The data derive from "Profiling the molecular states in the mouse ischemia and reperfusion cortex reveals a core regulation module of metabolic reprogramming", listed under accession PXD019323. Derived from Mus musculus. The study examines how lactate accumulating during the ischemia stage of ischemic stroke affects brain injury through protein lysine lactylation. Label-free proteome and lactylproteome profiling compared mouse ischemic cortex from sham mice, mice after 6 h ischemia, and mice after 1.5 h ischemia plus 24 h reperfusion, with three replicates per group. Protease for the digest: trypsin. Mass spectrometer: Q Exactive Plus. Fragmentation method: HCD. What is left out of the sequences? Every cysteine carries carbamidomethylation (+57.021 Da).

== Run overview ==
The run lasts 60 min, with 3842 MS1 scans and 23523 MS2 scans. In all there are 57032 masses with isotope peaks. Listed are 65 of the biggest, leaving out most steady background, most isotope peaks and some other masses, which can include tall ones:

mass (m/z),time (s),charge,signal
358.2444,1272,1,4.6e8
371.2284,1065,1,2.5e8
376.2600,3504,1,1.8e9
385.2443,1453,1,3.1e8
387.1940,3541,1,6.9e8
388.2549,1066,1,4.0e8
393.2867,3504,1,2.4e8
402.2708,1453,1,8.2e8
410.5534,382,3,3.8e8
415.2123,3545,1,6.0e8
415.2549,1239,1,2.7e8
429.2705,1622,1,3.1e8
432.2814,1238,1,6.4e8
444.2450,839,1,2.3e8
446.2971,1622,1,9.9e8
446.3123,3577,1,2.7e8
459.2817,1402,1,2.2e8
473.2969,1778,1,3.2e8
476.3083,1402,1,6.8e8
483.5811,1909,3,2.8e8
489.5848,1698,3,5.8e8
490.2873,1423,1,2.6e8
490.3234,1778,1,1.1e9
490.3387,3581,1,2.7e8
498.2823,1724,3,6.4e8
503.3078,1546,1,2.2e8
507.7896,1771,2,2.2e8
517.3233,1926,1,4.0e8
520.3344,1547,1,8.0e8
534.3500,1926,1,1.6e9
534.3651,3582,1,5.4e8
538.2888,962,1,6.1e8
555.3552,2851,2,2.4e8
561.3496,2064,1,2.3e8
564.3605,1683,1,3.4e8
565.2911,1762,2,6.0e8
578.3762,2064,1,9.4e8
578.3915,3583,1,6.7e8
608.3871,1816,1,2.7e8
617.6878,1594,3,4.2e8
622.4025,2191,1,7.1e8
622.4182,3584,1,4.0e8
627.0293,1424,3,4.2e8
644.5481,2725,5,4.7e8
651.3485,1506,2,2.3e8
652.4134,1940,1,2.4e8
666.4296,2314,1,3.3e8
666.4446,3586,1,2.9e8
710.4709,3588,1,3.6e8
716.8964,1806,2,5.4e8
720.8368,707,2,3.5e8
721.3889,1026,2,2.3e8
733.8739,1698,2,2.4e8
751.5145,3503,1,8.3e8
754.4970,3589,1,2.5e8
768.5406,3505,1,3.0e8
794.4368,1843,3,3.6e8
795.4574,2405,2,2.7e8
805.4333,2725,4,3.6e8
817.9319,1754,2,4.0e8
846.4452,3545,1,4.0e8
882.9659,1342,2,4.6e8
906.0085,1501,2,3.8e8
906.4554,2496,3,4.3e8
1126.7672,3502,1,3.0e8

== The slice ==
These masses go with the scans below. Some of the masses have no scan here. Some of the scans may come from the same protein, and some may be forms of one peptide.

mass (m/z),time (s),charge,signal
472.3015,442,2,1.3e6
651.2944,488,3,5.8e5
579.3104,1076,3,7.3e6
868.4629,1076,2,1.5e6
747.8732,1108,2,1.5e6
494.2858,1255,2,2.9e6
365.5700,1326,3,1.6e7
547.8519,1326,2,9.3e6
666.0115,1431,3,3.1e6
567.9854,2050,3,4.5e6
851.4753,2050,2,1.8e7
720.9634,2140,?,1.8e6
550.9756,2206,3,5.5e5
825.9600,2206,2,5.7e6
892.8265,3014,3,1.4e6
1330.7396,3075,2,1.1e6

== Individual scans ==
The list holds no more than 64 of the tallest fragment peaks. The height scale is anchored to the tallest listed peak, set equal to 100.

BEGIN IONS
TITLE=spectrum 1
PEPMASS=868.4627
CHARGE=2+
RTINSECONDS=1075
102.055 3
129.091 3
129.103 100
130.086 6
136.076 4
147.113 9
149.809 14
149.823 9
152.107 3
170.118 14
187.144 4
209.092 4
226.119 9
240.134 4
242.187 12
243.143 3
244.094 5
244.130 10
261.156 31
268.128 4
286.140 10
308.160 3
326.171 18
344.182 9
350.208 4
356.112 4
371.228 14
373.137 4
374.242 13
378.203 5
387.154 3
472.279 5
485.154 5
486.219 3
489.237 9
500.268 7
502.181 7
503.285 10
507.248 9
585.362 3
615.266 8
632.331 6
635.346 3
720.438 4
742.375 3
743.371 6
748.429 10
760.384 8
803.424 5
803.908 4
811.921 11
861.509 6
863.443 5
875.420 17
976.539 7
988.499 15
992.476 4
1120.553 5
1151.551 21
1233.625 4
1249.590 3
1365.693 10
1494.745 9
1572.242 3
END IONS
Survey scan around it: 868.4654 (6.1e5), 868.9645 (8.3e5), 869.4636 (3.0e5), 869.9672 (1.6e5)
Best hit: IKEK[hydroxyisobutyryl]YIDQEELNK [90%]
From: Heat shock protein HSP 90-beta (Hsp90ab1, P11499) (or a close relative)
Fragment annotation:
147.113  y1
261.156  y2
374.242  y3
503.285  y4
632.331  y5
760.384  y6
875.420  y7
988.499  y8
1151.551  y9
1365.693  y10
1494.745  y11
811.921  y12(2+)
242.187  b2
371.228  b3
585.362  b4
748.429  b5
861.509  b6
976.539  b7
1233.625  b9
129.103  y1-H2O
130.086  y1-NH3
244.130  y2-NH3
742.375  y6-H2O
743.371  y6-NH3
244.094  internal DQ
326.171  internal EK[hydroxyisobutyryl]-H2O
344.182  internal EK[hydroxyisobutyryl]
350.208  internal K[hydroxyisobutyryl]Y-CO
373.137  internal DQE
378.203  internal K[hydroxyisobutyryl]Y
387.154  internal QEE
472.279  internal KEK[hydroxyisobutyryl]
486.219  internal IDQE
489.237  internal EK[hydroxyisobutyryl]Y-H2O
502.181  internal DQEE
507.248  internal EK[hydroxyisobutyryl]Y
635.346  internal KEK[hydroxyisobutyryl]Y
102.055  immonium E
136.076  immonium Y

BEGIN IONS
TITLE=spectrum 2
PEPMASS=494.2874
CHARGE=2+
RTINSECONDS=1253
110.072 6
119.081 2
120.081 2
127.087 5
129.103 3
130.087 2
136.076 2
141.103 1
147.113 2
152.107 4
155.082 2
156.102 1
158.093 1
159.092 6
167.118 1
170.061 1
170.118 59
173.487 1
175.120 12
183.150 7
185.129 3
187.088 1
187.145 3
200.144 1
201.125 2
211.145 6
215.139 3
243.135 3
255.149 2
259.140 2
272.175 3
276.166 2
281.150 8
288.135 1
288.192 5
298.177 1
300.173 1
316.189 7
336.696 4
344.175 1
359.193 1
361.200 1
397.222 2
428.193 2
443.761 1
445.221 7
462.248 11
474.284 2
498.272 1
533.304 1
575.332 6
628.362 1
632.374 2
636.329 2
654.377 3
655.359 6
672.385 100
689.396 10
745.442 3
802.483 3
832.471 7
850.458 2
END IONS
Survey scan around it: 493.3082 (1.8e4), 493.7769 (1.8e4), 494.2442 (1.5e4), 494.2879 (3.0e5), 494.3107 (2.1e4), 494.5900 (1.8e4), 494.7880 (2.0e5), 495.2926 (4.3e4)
Best hit: TK[hydroxyisobutyryl]PIWTR [90%]
From: Heat shock protein HSP 90-beta (Hsp90ab1, P11499) (or a close relative)
Fragment annotation:
175.120  y1
276.166  y2
462.248  y3
575.332  y4
672.385  y5
336.696  y5(2+)
443.761  y6(2+)
316.189  b2
158.093  y1-NH3
259.140  y2-NH3
445.221  y3-NH3
654.377  y5-H2O
655.359  y5-NH3
298.177  b2-H2O
288.192  a2
183.150  internal PI-CO
211.145  internal PI
272.175  internal IW-CO
288.135  internal WT
300.173  internal IW
397.222  internal PIW
498.272  internal PIWT
159.092  immonium W

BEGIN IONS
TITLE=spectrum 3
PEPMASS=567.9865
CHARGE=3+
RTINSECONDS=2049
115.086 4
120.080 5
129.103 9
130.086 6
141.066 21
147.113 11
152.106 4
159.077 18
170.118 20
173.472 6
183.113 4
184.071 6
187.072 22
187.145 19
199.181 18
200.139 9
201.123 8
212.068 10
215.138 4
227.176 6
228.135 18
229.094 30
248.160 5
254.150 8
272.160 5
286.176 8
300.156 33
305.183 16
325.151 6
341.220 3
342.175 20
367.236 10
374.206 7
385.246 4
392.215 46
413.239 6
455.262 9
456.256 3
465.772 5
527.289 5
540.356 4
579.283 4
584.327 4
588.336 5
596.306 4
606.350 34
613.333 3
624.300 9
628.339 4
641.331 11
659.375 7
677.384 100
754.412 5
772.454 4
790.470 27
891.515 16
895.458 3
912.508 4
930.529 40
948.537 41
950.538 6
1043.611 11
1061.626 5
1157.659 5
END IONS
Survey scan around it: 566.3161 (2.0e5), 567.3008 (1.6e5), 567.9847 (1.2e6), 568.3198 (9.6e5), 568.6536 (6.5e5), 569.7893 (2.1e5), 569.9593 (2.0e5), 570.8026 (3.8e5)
Best hit: ADLINNLGTIAK[hydroxyisobutyryl]SGTK [90%]
From: Heat shock protein HSP 90-beta (Hsp90ab1, P11499) (or a close relative)
Fragment annotation:
147.113  y1
248.160  y2
305.183  y3
392.215  y4
606.350  y5
677.384  y6
790.470  y7
891.515  y8
948.537  y9
1061.626  y10
588.336  y11(2+)
187.072  b2
300.156  b3
413.239  b4
527.289  b5
641.331  b6
754.412  b7
129.103  y1-H2O
130.086  y1-NH3
374.206  y4-H2O
659.375  y6-H2O
772.454  y7-H2O
930.529  y9-H2O
465.772  y9-H2O(2+)
1043.611  y10-H2O
1157.659  y11-H2O
624.300  b6-NH3
895.458  b9-NH3
159.077  a2
272.160  a3
385.246  a4
613.333  a6
187.145  internal TI-CO
199.181  internal LI-CO
200.139  internal IN-CO
215.138  internal TI
227.176  internal LI
228.135  internal IN
229.094  internal NN
286.176  internal AK[hydroxyisobutyryl]
341.220  internal LIN
455.262  internal LINN

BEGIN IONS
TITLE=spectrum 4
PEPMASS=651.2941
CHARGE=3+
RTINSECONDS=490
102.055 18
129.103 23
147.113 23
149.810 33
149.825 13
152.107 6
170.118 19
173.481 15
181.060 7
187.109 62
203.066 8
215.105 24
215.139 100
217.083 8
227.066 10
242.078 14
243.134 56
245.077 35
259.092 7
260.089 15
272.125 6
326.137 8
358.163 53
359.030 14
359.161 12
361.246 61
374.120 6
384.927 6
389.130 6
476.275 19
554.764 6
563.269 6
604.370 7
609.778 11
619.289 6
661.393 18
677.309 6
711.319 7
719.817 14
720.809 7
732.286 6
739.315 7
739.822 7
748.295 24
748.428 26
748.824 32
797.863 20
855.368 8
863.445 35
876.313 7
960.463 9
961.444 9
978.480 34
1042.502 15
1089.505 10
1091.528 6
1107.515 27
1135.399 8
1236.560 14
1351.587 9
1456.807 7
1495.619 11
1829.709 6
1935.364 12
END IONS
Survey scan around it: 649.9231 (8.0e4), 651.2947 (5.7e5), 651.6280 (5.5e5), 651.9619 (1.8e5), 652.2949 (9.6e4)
Best hit: IEDVGSDEEDDSGKDK[hydroxyisobutyryl]K [90%]
From: Heat shock protein HSP 90-beta (Hsp90ab1, P11499)
Fragment annotation:
147.113  y1
361.246  y2
476.275  y3
604.370  y4
661.393  y5
748.428  y6
863.445  y7
978.480  y8
1107.515  y9
1236.560  y10
1351.587  y11
719.817  y12(2+)
1495.619  y13
797.863  y14(2+)
855.368  y15(2+)
243.134  b2
358.163  b3
129.103  y1-H2O
960.463  y8-H2O
961.444  y8-NH3
1089.505  y9-H2O
609.778  y10-H2O(2+)
739.315  y13-H2O(2+)
739.822  y13-NH3(2+)
215.139  a2
187.109  internal DV-CO
203.066  internal SD
215.105  internal DV
217.083  internal ED-CO
227.066  internal ED-H2O
242.078  internal GSD-H2O
245.077  internal ED
259.092  internal EE
260.089  internal GSD
272.125  internal DVG
374.120  internal DEE
389.130  internal GSDE
102.055  immonium E

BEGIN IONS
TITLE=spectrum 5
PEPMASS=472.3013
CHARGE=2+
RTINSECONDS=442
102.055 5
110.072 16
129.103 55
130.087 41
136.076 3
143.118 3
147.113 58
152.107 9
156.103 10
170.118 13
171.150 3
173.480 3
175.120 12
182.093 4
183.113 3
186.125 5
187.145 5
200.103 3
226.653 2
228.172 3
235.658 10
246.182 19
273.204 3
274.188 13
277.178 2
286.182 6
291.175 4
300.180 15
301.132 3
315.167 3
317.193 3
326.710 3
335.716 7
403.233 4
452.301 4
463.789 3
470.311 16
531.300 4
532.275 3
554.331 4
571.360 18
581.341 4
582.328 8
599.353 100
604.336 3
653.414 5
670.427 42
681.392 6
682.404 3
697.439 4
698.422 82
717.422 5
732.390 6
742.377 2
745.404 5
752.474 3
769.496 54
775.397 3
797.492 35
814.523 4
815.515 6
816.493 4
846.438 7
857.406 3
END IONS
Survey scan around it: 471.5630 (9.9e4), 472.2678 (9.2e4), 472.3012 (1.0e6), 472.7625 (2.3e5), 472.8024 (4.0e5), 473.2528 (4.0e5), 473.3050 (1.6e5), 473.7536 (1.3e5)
Best hit: RVK[hydroxyisobutyryl]EVVK [85%]
From: Heat shock protein HSP 90-beta (Hsp90ab1, P11499)
Fragment annotation:
147.113  y1
246.182  y2
470.311  b3
599.353  b4
300.180  b4(2+)
698.422  b5
797.492  b6
129.103  y1-H2O
130.087  y1-NH3
228.172  y2-H2O
452.301  b3-H2O
581.341  b4-H2O
582.328  b4-NH3
291.175  b4-H2O(2+)
681.392  b5-NH3
571.360  a4
670.427  a5
769.496  a6
463.789  p-NH3(2+)
102.055  immonium E

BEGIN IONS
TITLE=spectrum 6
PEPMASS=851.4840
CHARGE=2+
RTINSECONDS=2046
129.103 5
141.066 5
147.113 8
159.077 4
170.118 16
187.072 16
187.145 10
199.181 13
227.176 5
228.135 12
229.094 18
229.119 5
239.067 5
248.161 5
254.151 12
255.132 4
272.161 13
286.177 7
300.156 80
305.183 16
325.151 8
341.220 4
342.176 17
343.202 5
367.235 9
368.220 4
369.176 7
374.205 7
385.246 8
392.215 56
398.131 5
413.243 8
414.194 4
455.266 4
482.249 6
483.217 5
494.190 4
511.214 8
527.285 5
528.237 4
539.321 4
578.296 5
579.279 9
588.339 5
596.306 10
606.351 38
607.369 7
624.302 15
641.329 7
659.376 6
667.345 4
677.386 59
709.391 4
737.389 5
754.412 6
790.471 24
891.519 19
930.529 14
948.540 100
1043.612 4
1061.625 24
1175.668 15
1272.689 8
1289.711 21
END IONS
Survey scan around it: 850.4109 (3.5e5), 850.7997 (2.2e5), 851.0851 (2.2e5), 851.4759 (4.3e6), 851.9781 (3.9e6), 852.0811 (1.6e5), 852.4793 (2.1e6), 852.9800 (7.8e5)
Same neutral mass as scan 3, in a different charge state and at about the same time. The peaks in common include that scan's y4, y5, y6, y7, y8, y9, y10 and y11(2+).
Best hit: ADLINNLGTIAK[hydroxyisobutyryl]SGTK [90%]
From: Heat shock protein HSP 90-beta (Hsp90ab1, P11499) (or a close relative)
Fragment annotation:
147.113  y1
248.161  y2
305.183  y3
392.215  y4
606.351  y5
677.386  y6
790.471  y7
891.519  y8
948.540  y9
1061.625  y10
1175.668  y11
588.339  y11(2+)
1289.711  y12
187.072  b2
300.156  b3
413.243  b4
527.285  b5
641.329  b6
754.412  b7
129.103  y1-H2O
374.205  y4-H2O
659.376  y6-H2O
930.529  y9-H2O
1043.612  y10-H2O
1272.689  y12-NH3
624.302  b6-NH3
737.389  b7-NH3
159.077  a2
272.161  a3
385.246  a4
199.181  internal LI-CO
227.176  internal LI
228.135  internal IN
229.094  internal NN
229.119  internal DL
286.177  internal AK[hydroxyisobutyryl]
341.220  internal LIN
342.176  internal INN
455.266  internal LINN

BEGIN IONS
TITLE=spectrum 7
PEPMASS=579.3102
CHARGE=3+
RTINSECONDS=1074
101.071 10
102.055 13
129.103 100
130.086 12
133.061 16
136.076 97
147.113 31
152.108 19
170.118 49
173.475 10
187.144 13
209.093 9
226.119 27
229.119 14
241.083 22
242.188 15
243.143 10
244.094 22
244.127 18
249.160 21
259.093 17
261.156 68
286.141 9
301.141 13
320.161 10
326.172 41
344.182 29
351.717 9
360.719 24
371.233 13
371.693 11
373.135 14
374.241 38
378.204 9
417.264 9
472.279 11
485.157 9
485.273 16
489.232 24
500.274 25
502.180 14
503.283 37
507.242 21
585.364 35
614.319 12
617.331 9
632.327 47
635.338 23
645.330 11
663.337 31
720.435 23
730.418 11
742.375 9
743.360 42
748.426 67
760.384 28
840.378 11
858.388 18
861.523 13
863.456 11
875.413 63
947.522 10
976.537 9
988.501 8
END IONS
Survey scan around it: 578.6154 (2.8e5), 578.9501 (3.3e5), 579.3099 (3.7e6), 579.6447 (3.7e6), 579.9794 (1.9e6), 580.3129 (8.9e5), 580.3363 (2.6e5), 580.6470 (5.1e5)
The same neutral mass as scan 1, at another charge and at about the same time. Recurring here: that scan's y1, y2, y3, y4, y5, y6, y7 and y8.
Best hit: IKEK[hydroxyisobutyryl]YIDQEELNK [90%]
From: Heat shock protein HSP 90-beta (Hsp90ab1, P11499) (or a close relative)
Fragment annotation:
147.113  y1
261.156  y2
374.241  y3
503.283  y4
632.327  y5
760.384  y6
875.413  y7
988.501  y8
242.188  b2
371.233  b3
585.364  b4
748.426  b5
861.523  b6
976.537  b7
617.331  b9(2+)
129.103  y1-H2O
130.086  y1-NH3
244.127  y2-NH3
485.273  y4-H2O
243.143  y4-H2O(2+)
614.319  y5-H2O
742.375  y6-H2O
743.360  y6-NH3
371.693  y6-H2O(2+)
858.388  y7-NH3
730.418  b5-H2O
720.435  a5
229.119  internal ID
241.083  internal EE-H2O
244.094  internal DQ
259.093  internal EE
326.172  internal EK[hydroxyisobutyryl]-H2O
344.182  internal EK[hydroxyisobutyryl]
373.135  internal DQE
378.204  internal K[hydroxyisobutyryl]Y
472.279  internal KEK[hydroxyisobutyryl]
502.180  internal DQEE
635.338  internal KEK[hydroxyisobutyryl]Y
101.071  immonium Q
102.055  immonium E
136.076  immonium Y

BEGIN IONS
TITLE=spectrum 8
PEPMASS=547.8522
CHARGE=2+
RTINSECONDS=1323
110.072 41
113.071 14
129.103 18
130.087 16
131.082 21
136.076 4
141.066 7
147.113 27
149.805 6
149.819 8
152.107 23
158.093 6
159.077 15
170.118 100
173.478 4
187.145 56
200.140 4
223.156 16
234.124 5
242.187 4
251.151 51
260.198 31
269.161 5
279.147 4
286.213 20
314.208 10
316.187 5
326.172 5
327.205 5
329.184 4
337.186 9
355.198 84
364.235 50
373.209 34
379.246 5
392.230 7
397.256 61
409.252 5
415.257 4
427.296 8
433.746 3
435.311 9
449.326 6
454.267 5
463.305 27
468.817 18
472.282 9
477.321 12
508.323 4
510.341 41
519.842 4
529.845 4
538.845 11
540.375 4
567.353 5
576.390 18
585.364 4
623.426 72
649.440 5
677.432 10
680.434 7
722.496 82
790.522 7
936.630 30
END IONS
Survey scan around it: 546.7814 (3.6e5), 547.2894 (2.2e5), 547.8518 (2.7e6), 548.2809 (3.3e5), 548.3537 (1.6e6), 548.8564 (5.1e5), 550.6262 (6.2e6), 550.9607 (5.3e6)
Best hit: GTK[hydroxyisobutyryl]VILHLK [90%]
From: Heat shock protein HSP 90-beta (Hsp90ab1, P11499) (or a close relative)
Fragment annotation:
147.113  y1
260.198  y2
397.256  y3
510.341  y4
623.426  y5
722.496  y6
936.630  y7
468.817  y7(2+)
159.077  b2
373.209  b3
472.282  b4
585.364  b5
129.103  y1-H2O
130.087  y1-NH3
242.187  y2-H2O
379.246  y3-H2O
141.066  b2-H2O
355.198  b3-H2O
454.267  b4-H2O
567.353  b5-H2O
680.434  b6-H2O
409.252  b7-H2O(2+)
131.082  a2
538.845  p-H2O(2+)
223.156  internal LH-CO
251.151  internal LH
286.213  internal K[hydroxyisobutyryl]V-CO
314.208  internal K[hydroxyisobutyryl]V
316.187  internal TK[hydroxyisobutyryl]
364.235  internal ILH
415.257  internal TK[hydroxyisobutyryl]V
427.296  internal K[hydroxyisobutyryl]VI
463.305  internal VILH
477.321  internal ILHL
540.375  internal K[hydroxyisobutyryl]VIL
110.072  immonium H

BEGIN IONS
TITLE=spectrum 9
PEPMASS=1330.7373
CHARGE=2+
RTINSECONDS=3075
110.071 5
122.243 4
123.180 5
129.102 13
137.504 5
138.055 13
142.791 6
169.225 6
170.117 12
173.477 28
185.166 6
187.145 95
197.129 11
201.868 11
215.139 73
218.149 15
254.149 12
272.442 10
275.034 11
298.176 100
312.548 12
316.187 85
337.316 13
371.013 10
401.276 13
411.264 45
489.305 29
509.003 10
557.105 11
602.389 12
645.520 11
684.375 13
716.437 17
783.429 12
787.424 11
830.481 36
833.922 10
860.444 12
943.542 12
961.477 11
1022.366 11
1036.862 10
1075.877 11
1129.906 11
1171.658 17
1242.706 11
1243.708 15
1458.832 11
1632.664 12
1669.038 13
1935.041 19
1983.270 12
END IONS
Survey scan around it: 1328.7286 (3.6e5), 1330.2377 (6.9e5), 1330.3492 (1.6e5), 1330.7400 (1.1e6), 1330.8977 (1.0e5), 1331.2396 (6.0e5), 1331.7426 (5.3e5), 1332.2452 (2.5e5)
Best hit: TLTIVDTGIGMTK[hydroxyisobutyryl]ADLINNLGTIAK via the M+1 peak [20%]; else TLTLVDTGIGMTK[hydroxyisobutyryl]ADLINNLGTIAK via the M+1 peak [20%]
From: Heat shock protein HSP 90-beta (Hsp90ab1, P11499) (or a close relative), if the peptide is right
Fragment annotation, assuming the first:
218.149  y2
489.305  y5
602.389  y6
716.437  y7
830.481  y8
943.542  y9
1171.658  y11
1242.706  y12
215.139  b2
316.187  b3
129.102  y1-H2O
197.129  b2-H2O
298.176  b3-H2O
411.264  b4-H2O
783.429  b8-H2O
187.145  a2
1243.708  y12 M+1

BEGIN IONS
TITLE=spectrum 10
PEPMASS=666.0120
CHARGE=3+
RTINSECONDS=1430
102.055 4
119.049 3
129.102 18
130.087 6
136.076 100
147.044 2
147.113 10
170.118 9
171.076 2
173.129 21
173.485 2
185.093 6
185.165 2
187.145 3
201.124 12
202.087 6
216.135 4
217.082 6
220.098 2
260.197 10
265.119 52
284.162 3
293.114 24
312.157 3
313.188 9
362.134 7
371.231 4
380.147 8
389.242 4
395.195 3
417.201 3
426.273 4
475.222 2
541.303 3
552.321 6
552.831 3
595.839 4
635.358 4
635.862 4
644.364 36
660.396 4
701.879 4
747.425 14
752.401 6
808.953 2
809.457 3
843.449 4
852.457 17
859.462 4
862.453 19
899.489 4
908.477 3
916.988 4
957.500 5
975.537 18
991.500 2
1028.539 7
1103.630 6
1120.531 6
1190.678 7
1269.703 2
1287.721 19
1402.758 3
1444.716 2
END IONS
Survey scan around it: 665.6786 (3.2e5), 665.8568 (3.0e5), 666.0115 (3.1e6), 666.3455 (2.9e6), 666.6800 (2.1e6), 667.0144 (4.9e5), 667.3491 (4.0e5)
Best hit: YESLTDPSKLDSGK[hydroxyisobutyryl]ELK [90%]
From: Heat shock protein HSP 90-beta (Hsp90ab1, P11499)
Fragment annotation:
147.113  y1
260.197  y2
389.242  y3
660.396  y5
747.425  y6
862.453  y7
975.537  y8
1103.630  y9
552.321  y9(2+)
1190.678  y10
595.839  y10(2+)
1287.721  y11
644.364  y11(2+)
1402.758  y12
701.879  y12(2+)
752.401  y13(2+)
808.953  y14(2+)
852.457  y15(2+)
916.988  y16(2+)
293.114  b2
380.147  b3
129.102  y1-H2O
130.087  y1-NH3
371.231  y3-H2O
1269.703  y11-H2O
635.358  y11-H2O(2+)
843.449  y15-H2O(2+)
908.477  y16-NH3(2+)
362.134  b3-H2O
475.222  b4-H2O
265.119  a2
173.129  internal SL-CO
185.093  internal PS
201.124  internal SL
216.135  internal SK
217.082  internal ES
313.188  internal PSK
417.201  internal SLTD
426.273  internal PSKL
541.303  internal PSKLD
102.055  immonium E
136.076  immonium Y
635.862  y11-H2O(2+) M+1
809.457  y14(2+) M+1

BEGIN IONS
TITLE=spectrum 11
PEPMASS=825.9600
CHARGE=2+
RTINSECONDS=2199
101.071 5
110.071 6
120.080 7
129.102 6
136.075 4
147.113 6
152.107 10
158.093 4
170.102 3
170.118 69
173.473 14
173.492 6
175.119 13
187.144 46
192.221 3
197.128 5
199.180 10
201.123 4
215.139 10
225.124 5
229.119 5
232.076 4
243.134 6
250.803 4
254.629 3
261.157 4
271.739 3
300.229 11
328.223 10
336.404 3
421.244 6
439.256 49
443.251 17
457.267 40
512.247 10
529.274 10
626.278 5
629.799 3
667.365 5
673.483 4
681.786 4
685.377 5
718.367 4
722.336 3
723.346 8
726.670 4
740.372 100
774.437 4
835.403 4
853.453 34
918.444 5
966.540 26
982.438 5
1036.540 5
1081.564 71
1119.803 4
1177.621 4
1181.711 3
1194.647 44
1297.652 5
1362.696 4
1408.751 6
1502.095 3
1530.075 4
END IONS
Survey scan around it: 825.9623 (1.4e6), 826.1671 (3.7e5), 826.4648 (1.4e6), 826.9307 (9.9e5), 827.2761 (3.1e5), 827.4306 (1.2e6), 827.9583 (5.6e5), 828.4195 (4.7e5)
Best hit: ELK[hydroxyisobutyryl]IDIIPNPQER [90%]
From: Heat shock protein HSP 90-beta (Hsp90ab1, P11499)
Fragment annotation:
175.119  y1
529.274  y4
740.372  y6
853.453  y7
966.540  y8
1081.564  y9
1194.647  y10
243.134  b2
457.267  b3
685.377  b5
158.093  y1-NH3
512.247  y4-NH3
723.346  y6-NH3
1177.621  y10-NH3
225.124  b2-H2O
439.256  b3-H2O
667.365  b5-H2O
215.139  a2
201.123  internal ID-CO
229.119  internal ID
300.229  internal LK[hydroxyisobutyryl]-CO
328.223  internal LK[hydroxyisobutyryl]
443.251  internal K[hydroxyisobutyryl]ID
101.071  immonium Q

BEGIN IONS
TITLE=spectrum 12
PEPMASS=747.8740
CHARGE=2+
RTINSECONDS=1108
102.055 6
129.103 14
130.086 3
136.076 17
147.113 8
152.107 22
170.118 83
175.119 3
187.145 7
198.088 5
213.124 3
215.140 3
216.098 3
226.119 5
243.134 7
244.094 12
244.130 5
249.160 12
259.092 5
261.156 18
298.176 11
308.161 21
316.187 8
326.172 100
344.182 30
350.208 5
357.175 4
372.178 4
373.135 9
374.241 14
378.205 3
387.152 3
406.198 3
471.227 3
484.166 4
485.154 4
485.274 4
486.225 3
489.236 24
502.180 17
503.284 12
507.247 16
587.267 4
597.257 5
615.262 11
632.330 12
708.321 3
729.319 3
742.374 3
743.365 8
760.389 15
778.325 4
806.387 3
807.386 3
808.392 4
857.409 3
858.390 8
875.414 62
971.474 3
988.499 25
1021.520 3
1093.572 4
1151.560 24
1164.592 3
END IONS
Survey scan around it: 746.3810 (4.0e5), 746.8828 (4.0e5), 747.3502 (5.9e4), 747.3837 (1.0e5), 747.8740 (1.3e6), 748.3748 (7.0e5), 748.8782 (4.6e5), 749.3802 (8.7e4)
Relative to scan 7, this peptide measures about 241.18 Da lighter. The peaks in common include scan 7's y1, y2, y3, y4, y5, y6, y7 and y8. Shifted by that mass: scan 7's b4 to 344.182 (b2 here), b5 to 507.247 (b3 here).
Best hit: EK[hydroxyisobutyryl]YIDQEELNK [90%]
From: Heat shock protein HSP 90-beta (Hsp90ab1, P11499) (or a close relative)
Fragment annotation:
147.113  y1
261.156  y2
374.241  y3
503.284  y4
632.330  y5
760.389  y6
875.414  y7
988.499  y8
1151.560  y9
344.182  b2
507.247  b3
129.103  y1-H2O
130.086  y1-NH3
244.130  y2-NH3
485.274  y4-H2O
742.374  y6-H2O
743.365  y6-NH3
857.409  y7-H2O
858.390  y7-NH3
971.474  y8-NH3
326.172  b2-H2O
489.236  b3-H2O
102.055  a1
316.187  a2
215.140  internal EL-CO
216.098  internal DQ-CO
243.134  internal EL
244.094  internal DQ
259.092  internal EE
350.208  internal K[hydroxyisobutyryl]Y-CO
372.178  internal EEL
373.135  internal DQE
378.205  internal K[hydroxyisobutyryl]Y
387.152  internal QEE
486.225  internal IDQE
502.180  internal DQEE
136.076  immonium Y

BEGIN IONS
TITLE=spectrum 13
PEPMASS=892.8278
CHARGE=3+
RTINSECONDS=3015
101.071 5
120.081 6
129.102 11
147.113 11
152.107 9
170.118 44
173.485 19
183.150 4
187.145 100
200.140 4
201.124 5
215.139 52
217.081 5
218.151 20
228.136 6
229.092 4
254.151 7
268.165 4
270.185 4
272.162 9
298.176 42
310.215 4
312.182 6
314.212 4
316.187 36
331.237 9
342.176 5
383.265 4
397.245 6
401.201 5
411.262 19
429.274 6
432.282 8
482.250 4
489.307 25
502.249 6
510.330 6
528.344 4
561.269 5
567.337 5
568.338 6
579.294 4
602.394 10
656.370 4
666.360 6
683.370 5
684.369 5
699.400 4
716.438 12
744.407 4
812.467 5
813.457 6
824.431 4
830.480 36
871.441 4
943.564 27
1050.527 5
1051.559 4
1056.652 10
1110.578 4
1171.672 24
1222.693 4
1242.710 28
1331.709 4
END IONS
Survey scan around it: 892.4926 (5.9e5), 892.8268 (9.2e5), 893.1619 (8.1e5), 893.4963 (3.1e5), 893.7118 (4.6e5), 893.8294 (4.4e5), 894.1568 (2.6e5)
Best hit: TLTIVDTGIGM[Oxidation]TK[hydroxyisobutyryl]ADLINNLGTIAK via the M+1 peak [45%]; else TLTLVDTGIGM[Oxidation]TK[hydroxyisobutyryl]ADLINNLGTIAK via the M+1 peak [45%]
From: Heat shock protein HSP 90-beta (Hsp90ab1, P11499) (or a close relative)
Fragment annotation, assuming the first:
147.113  y1
218.151  y2
331.237  y3
432.282  y4
489.307  y5
602.394  y6
716.438  y7
830.480  y8
943.564  y9
1056.652  y10
1171.672  y11
1242.710  y12
215.139  b2
316.187  b3
429.274  b4
528.344  b5
744.407  b7
129.102  y1-H2O
200.140  y2-H2O
201.124  y2-NH3
314.212  y3-NH3
699.400  y7-NH3
812.467  y8-H2O
813.457  y8-NH3
298.176  b3-H2O
411.262  b4-H2O
510.330  b5-H2O
187.145  a2
217.081  internal DT
228.136  internal IN
254.151  internal TGI-H2O
272.162  internal TGI

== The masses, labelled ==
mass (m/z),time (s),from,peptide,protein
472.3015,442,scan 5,RVK[hydroxyisobutyryl]EVVK,Hsp90ab1
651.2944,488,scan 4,IEDVGSDEEDDSGKDK[hydroxyisobutyryl]K,Hsp90ab1
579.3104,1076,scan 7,IKEK[hydroxyisobutyryl]YIDQEELNK,Hsp90ab1 (or a close relative)
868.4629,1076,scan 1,IKEK[hydroxyisobutyryl]YIDQEELNK,Hsp90ab1 (or a close relative)
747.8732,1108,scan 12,EK[hydroxyisobutyryl]YIDQEELNK,Hsp90ab1 (or a close relative)
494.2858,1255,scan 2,TK[hydroxyisobutyryl]PIWTR,Hsp90ab1 (or a close relative)
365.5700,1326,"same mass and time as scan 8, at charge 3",GTK[hydroxyisobutyryl]VILHLK,Hsp90ab1 (or a close relative)
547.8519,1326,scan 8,GTK[hydroxyisobutyryl]VILHLK,Hsp90ab1 (or a close relative)
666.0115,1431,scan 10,YESLTDPSKLDSGK[hydroxyisobutyryl]ELK,Hsp90ab1
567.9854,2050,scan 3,ADLINNLGTIAK[hydroxyisobutyryl]SGTK,Hsp90ab1 (or a close relative)
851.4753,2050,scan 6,ADLINNLGTIAK[hydroxyisobutyryl]SGTK,Hsp90ab1 (or a close relative)
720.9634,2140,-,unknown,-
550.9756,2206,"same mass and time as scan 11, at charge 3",ELK[hydroxyisobutyryl]IDIIPNPQER,Hsp90ab1
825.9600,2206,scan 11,ELK[hydroxyisobutyryl]IDIIPNPQER,Hsp90ab1
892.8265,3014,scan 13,TLTIVDTGIGM[Oxidation]TK[hydroxyisobutyryl]ADLINNLGTIAK via the M+1 peak (I or L uncertain),Hsp90ab1 (or a close relative)
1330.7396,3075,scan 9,TLTIVDTGIGMTK[hydroxyisobutyryl]ADLINNLGTIAK via the M+1 peak (only a guess),"Hsp90ab1 (or a close relative), if the peptide is right"

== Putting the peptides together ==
- Scans 1, 2, 3, 4, 5, 6, 7, 8, 10, 11, 12 and 13: 10 peptides of Heat shock protein HSP 90-beta (Hsp90ab1, P11499). These scans cover residues 56-111, 178-186, 197-203, 250-266 and 272-291 of its 724 residues. 6 of the peptides could also come from a close relative. Scan 9 may belong here too.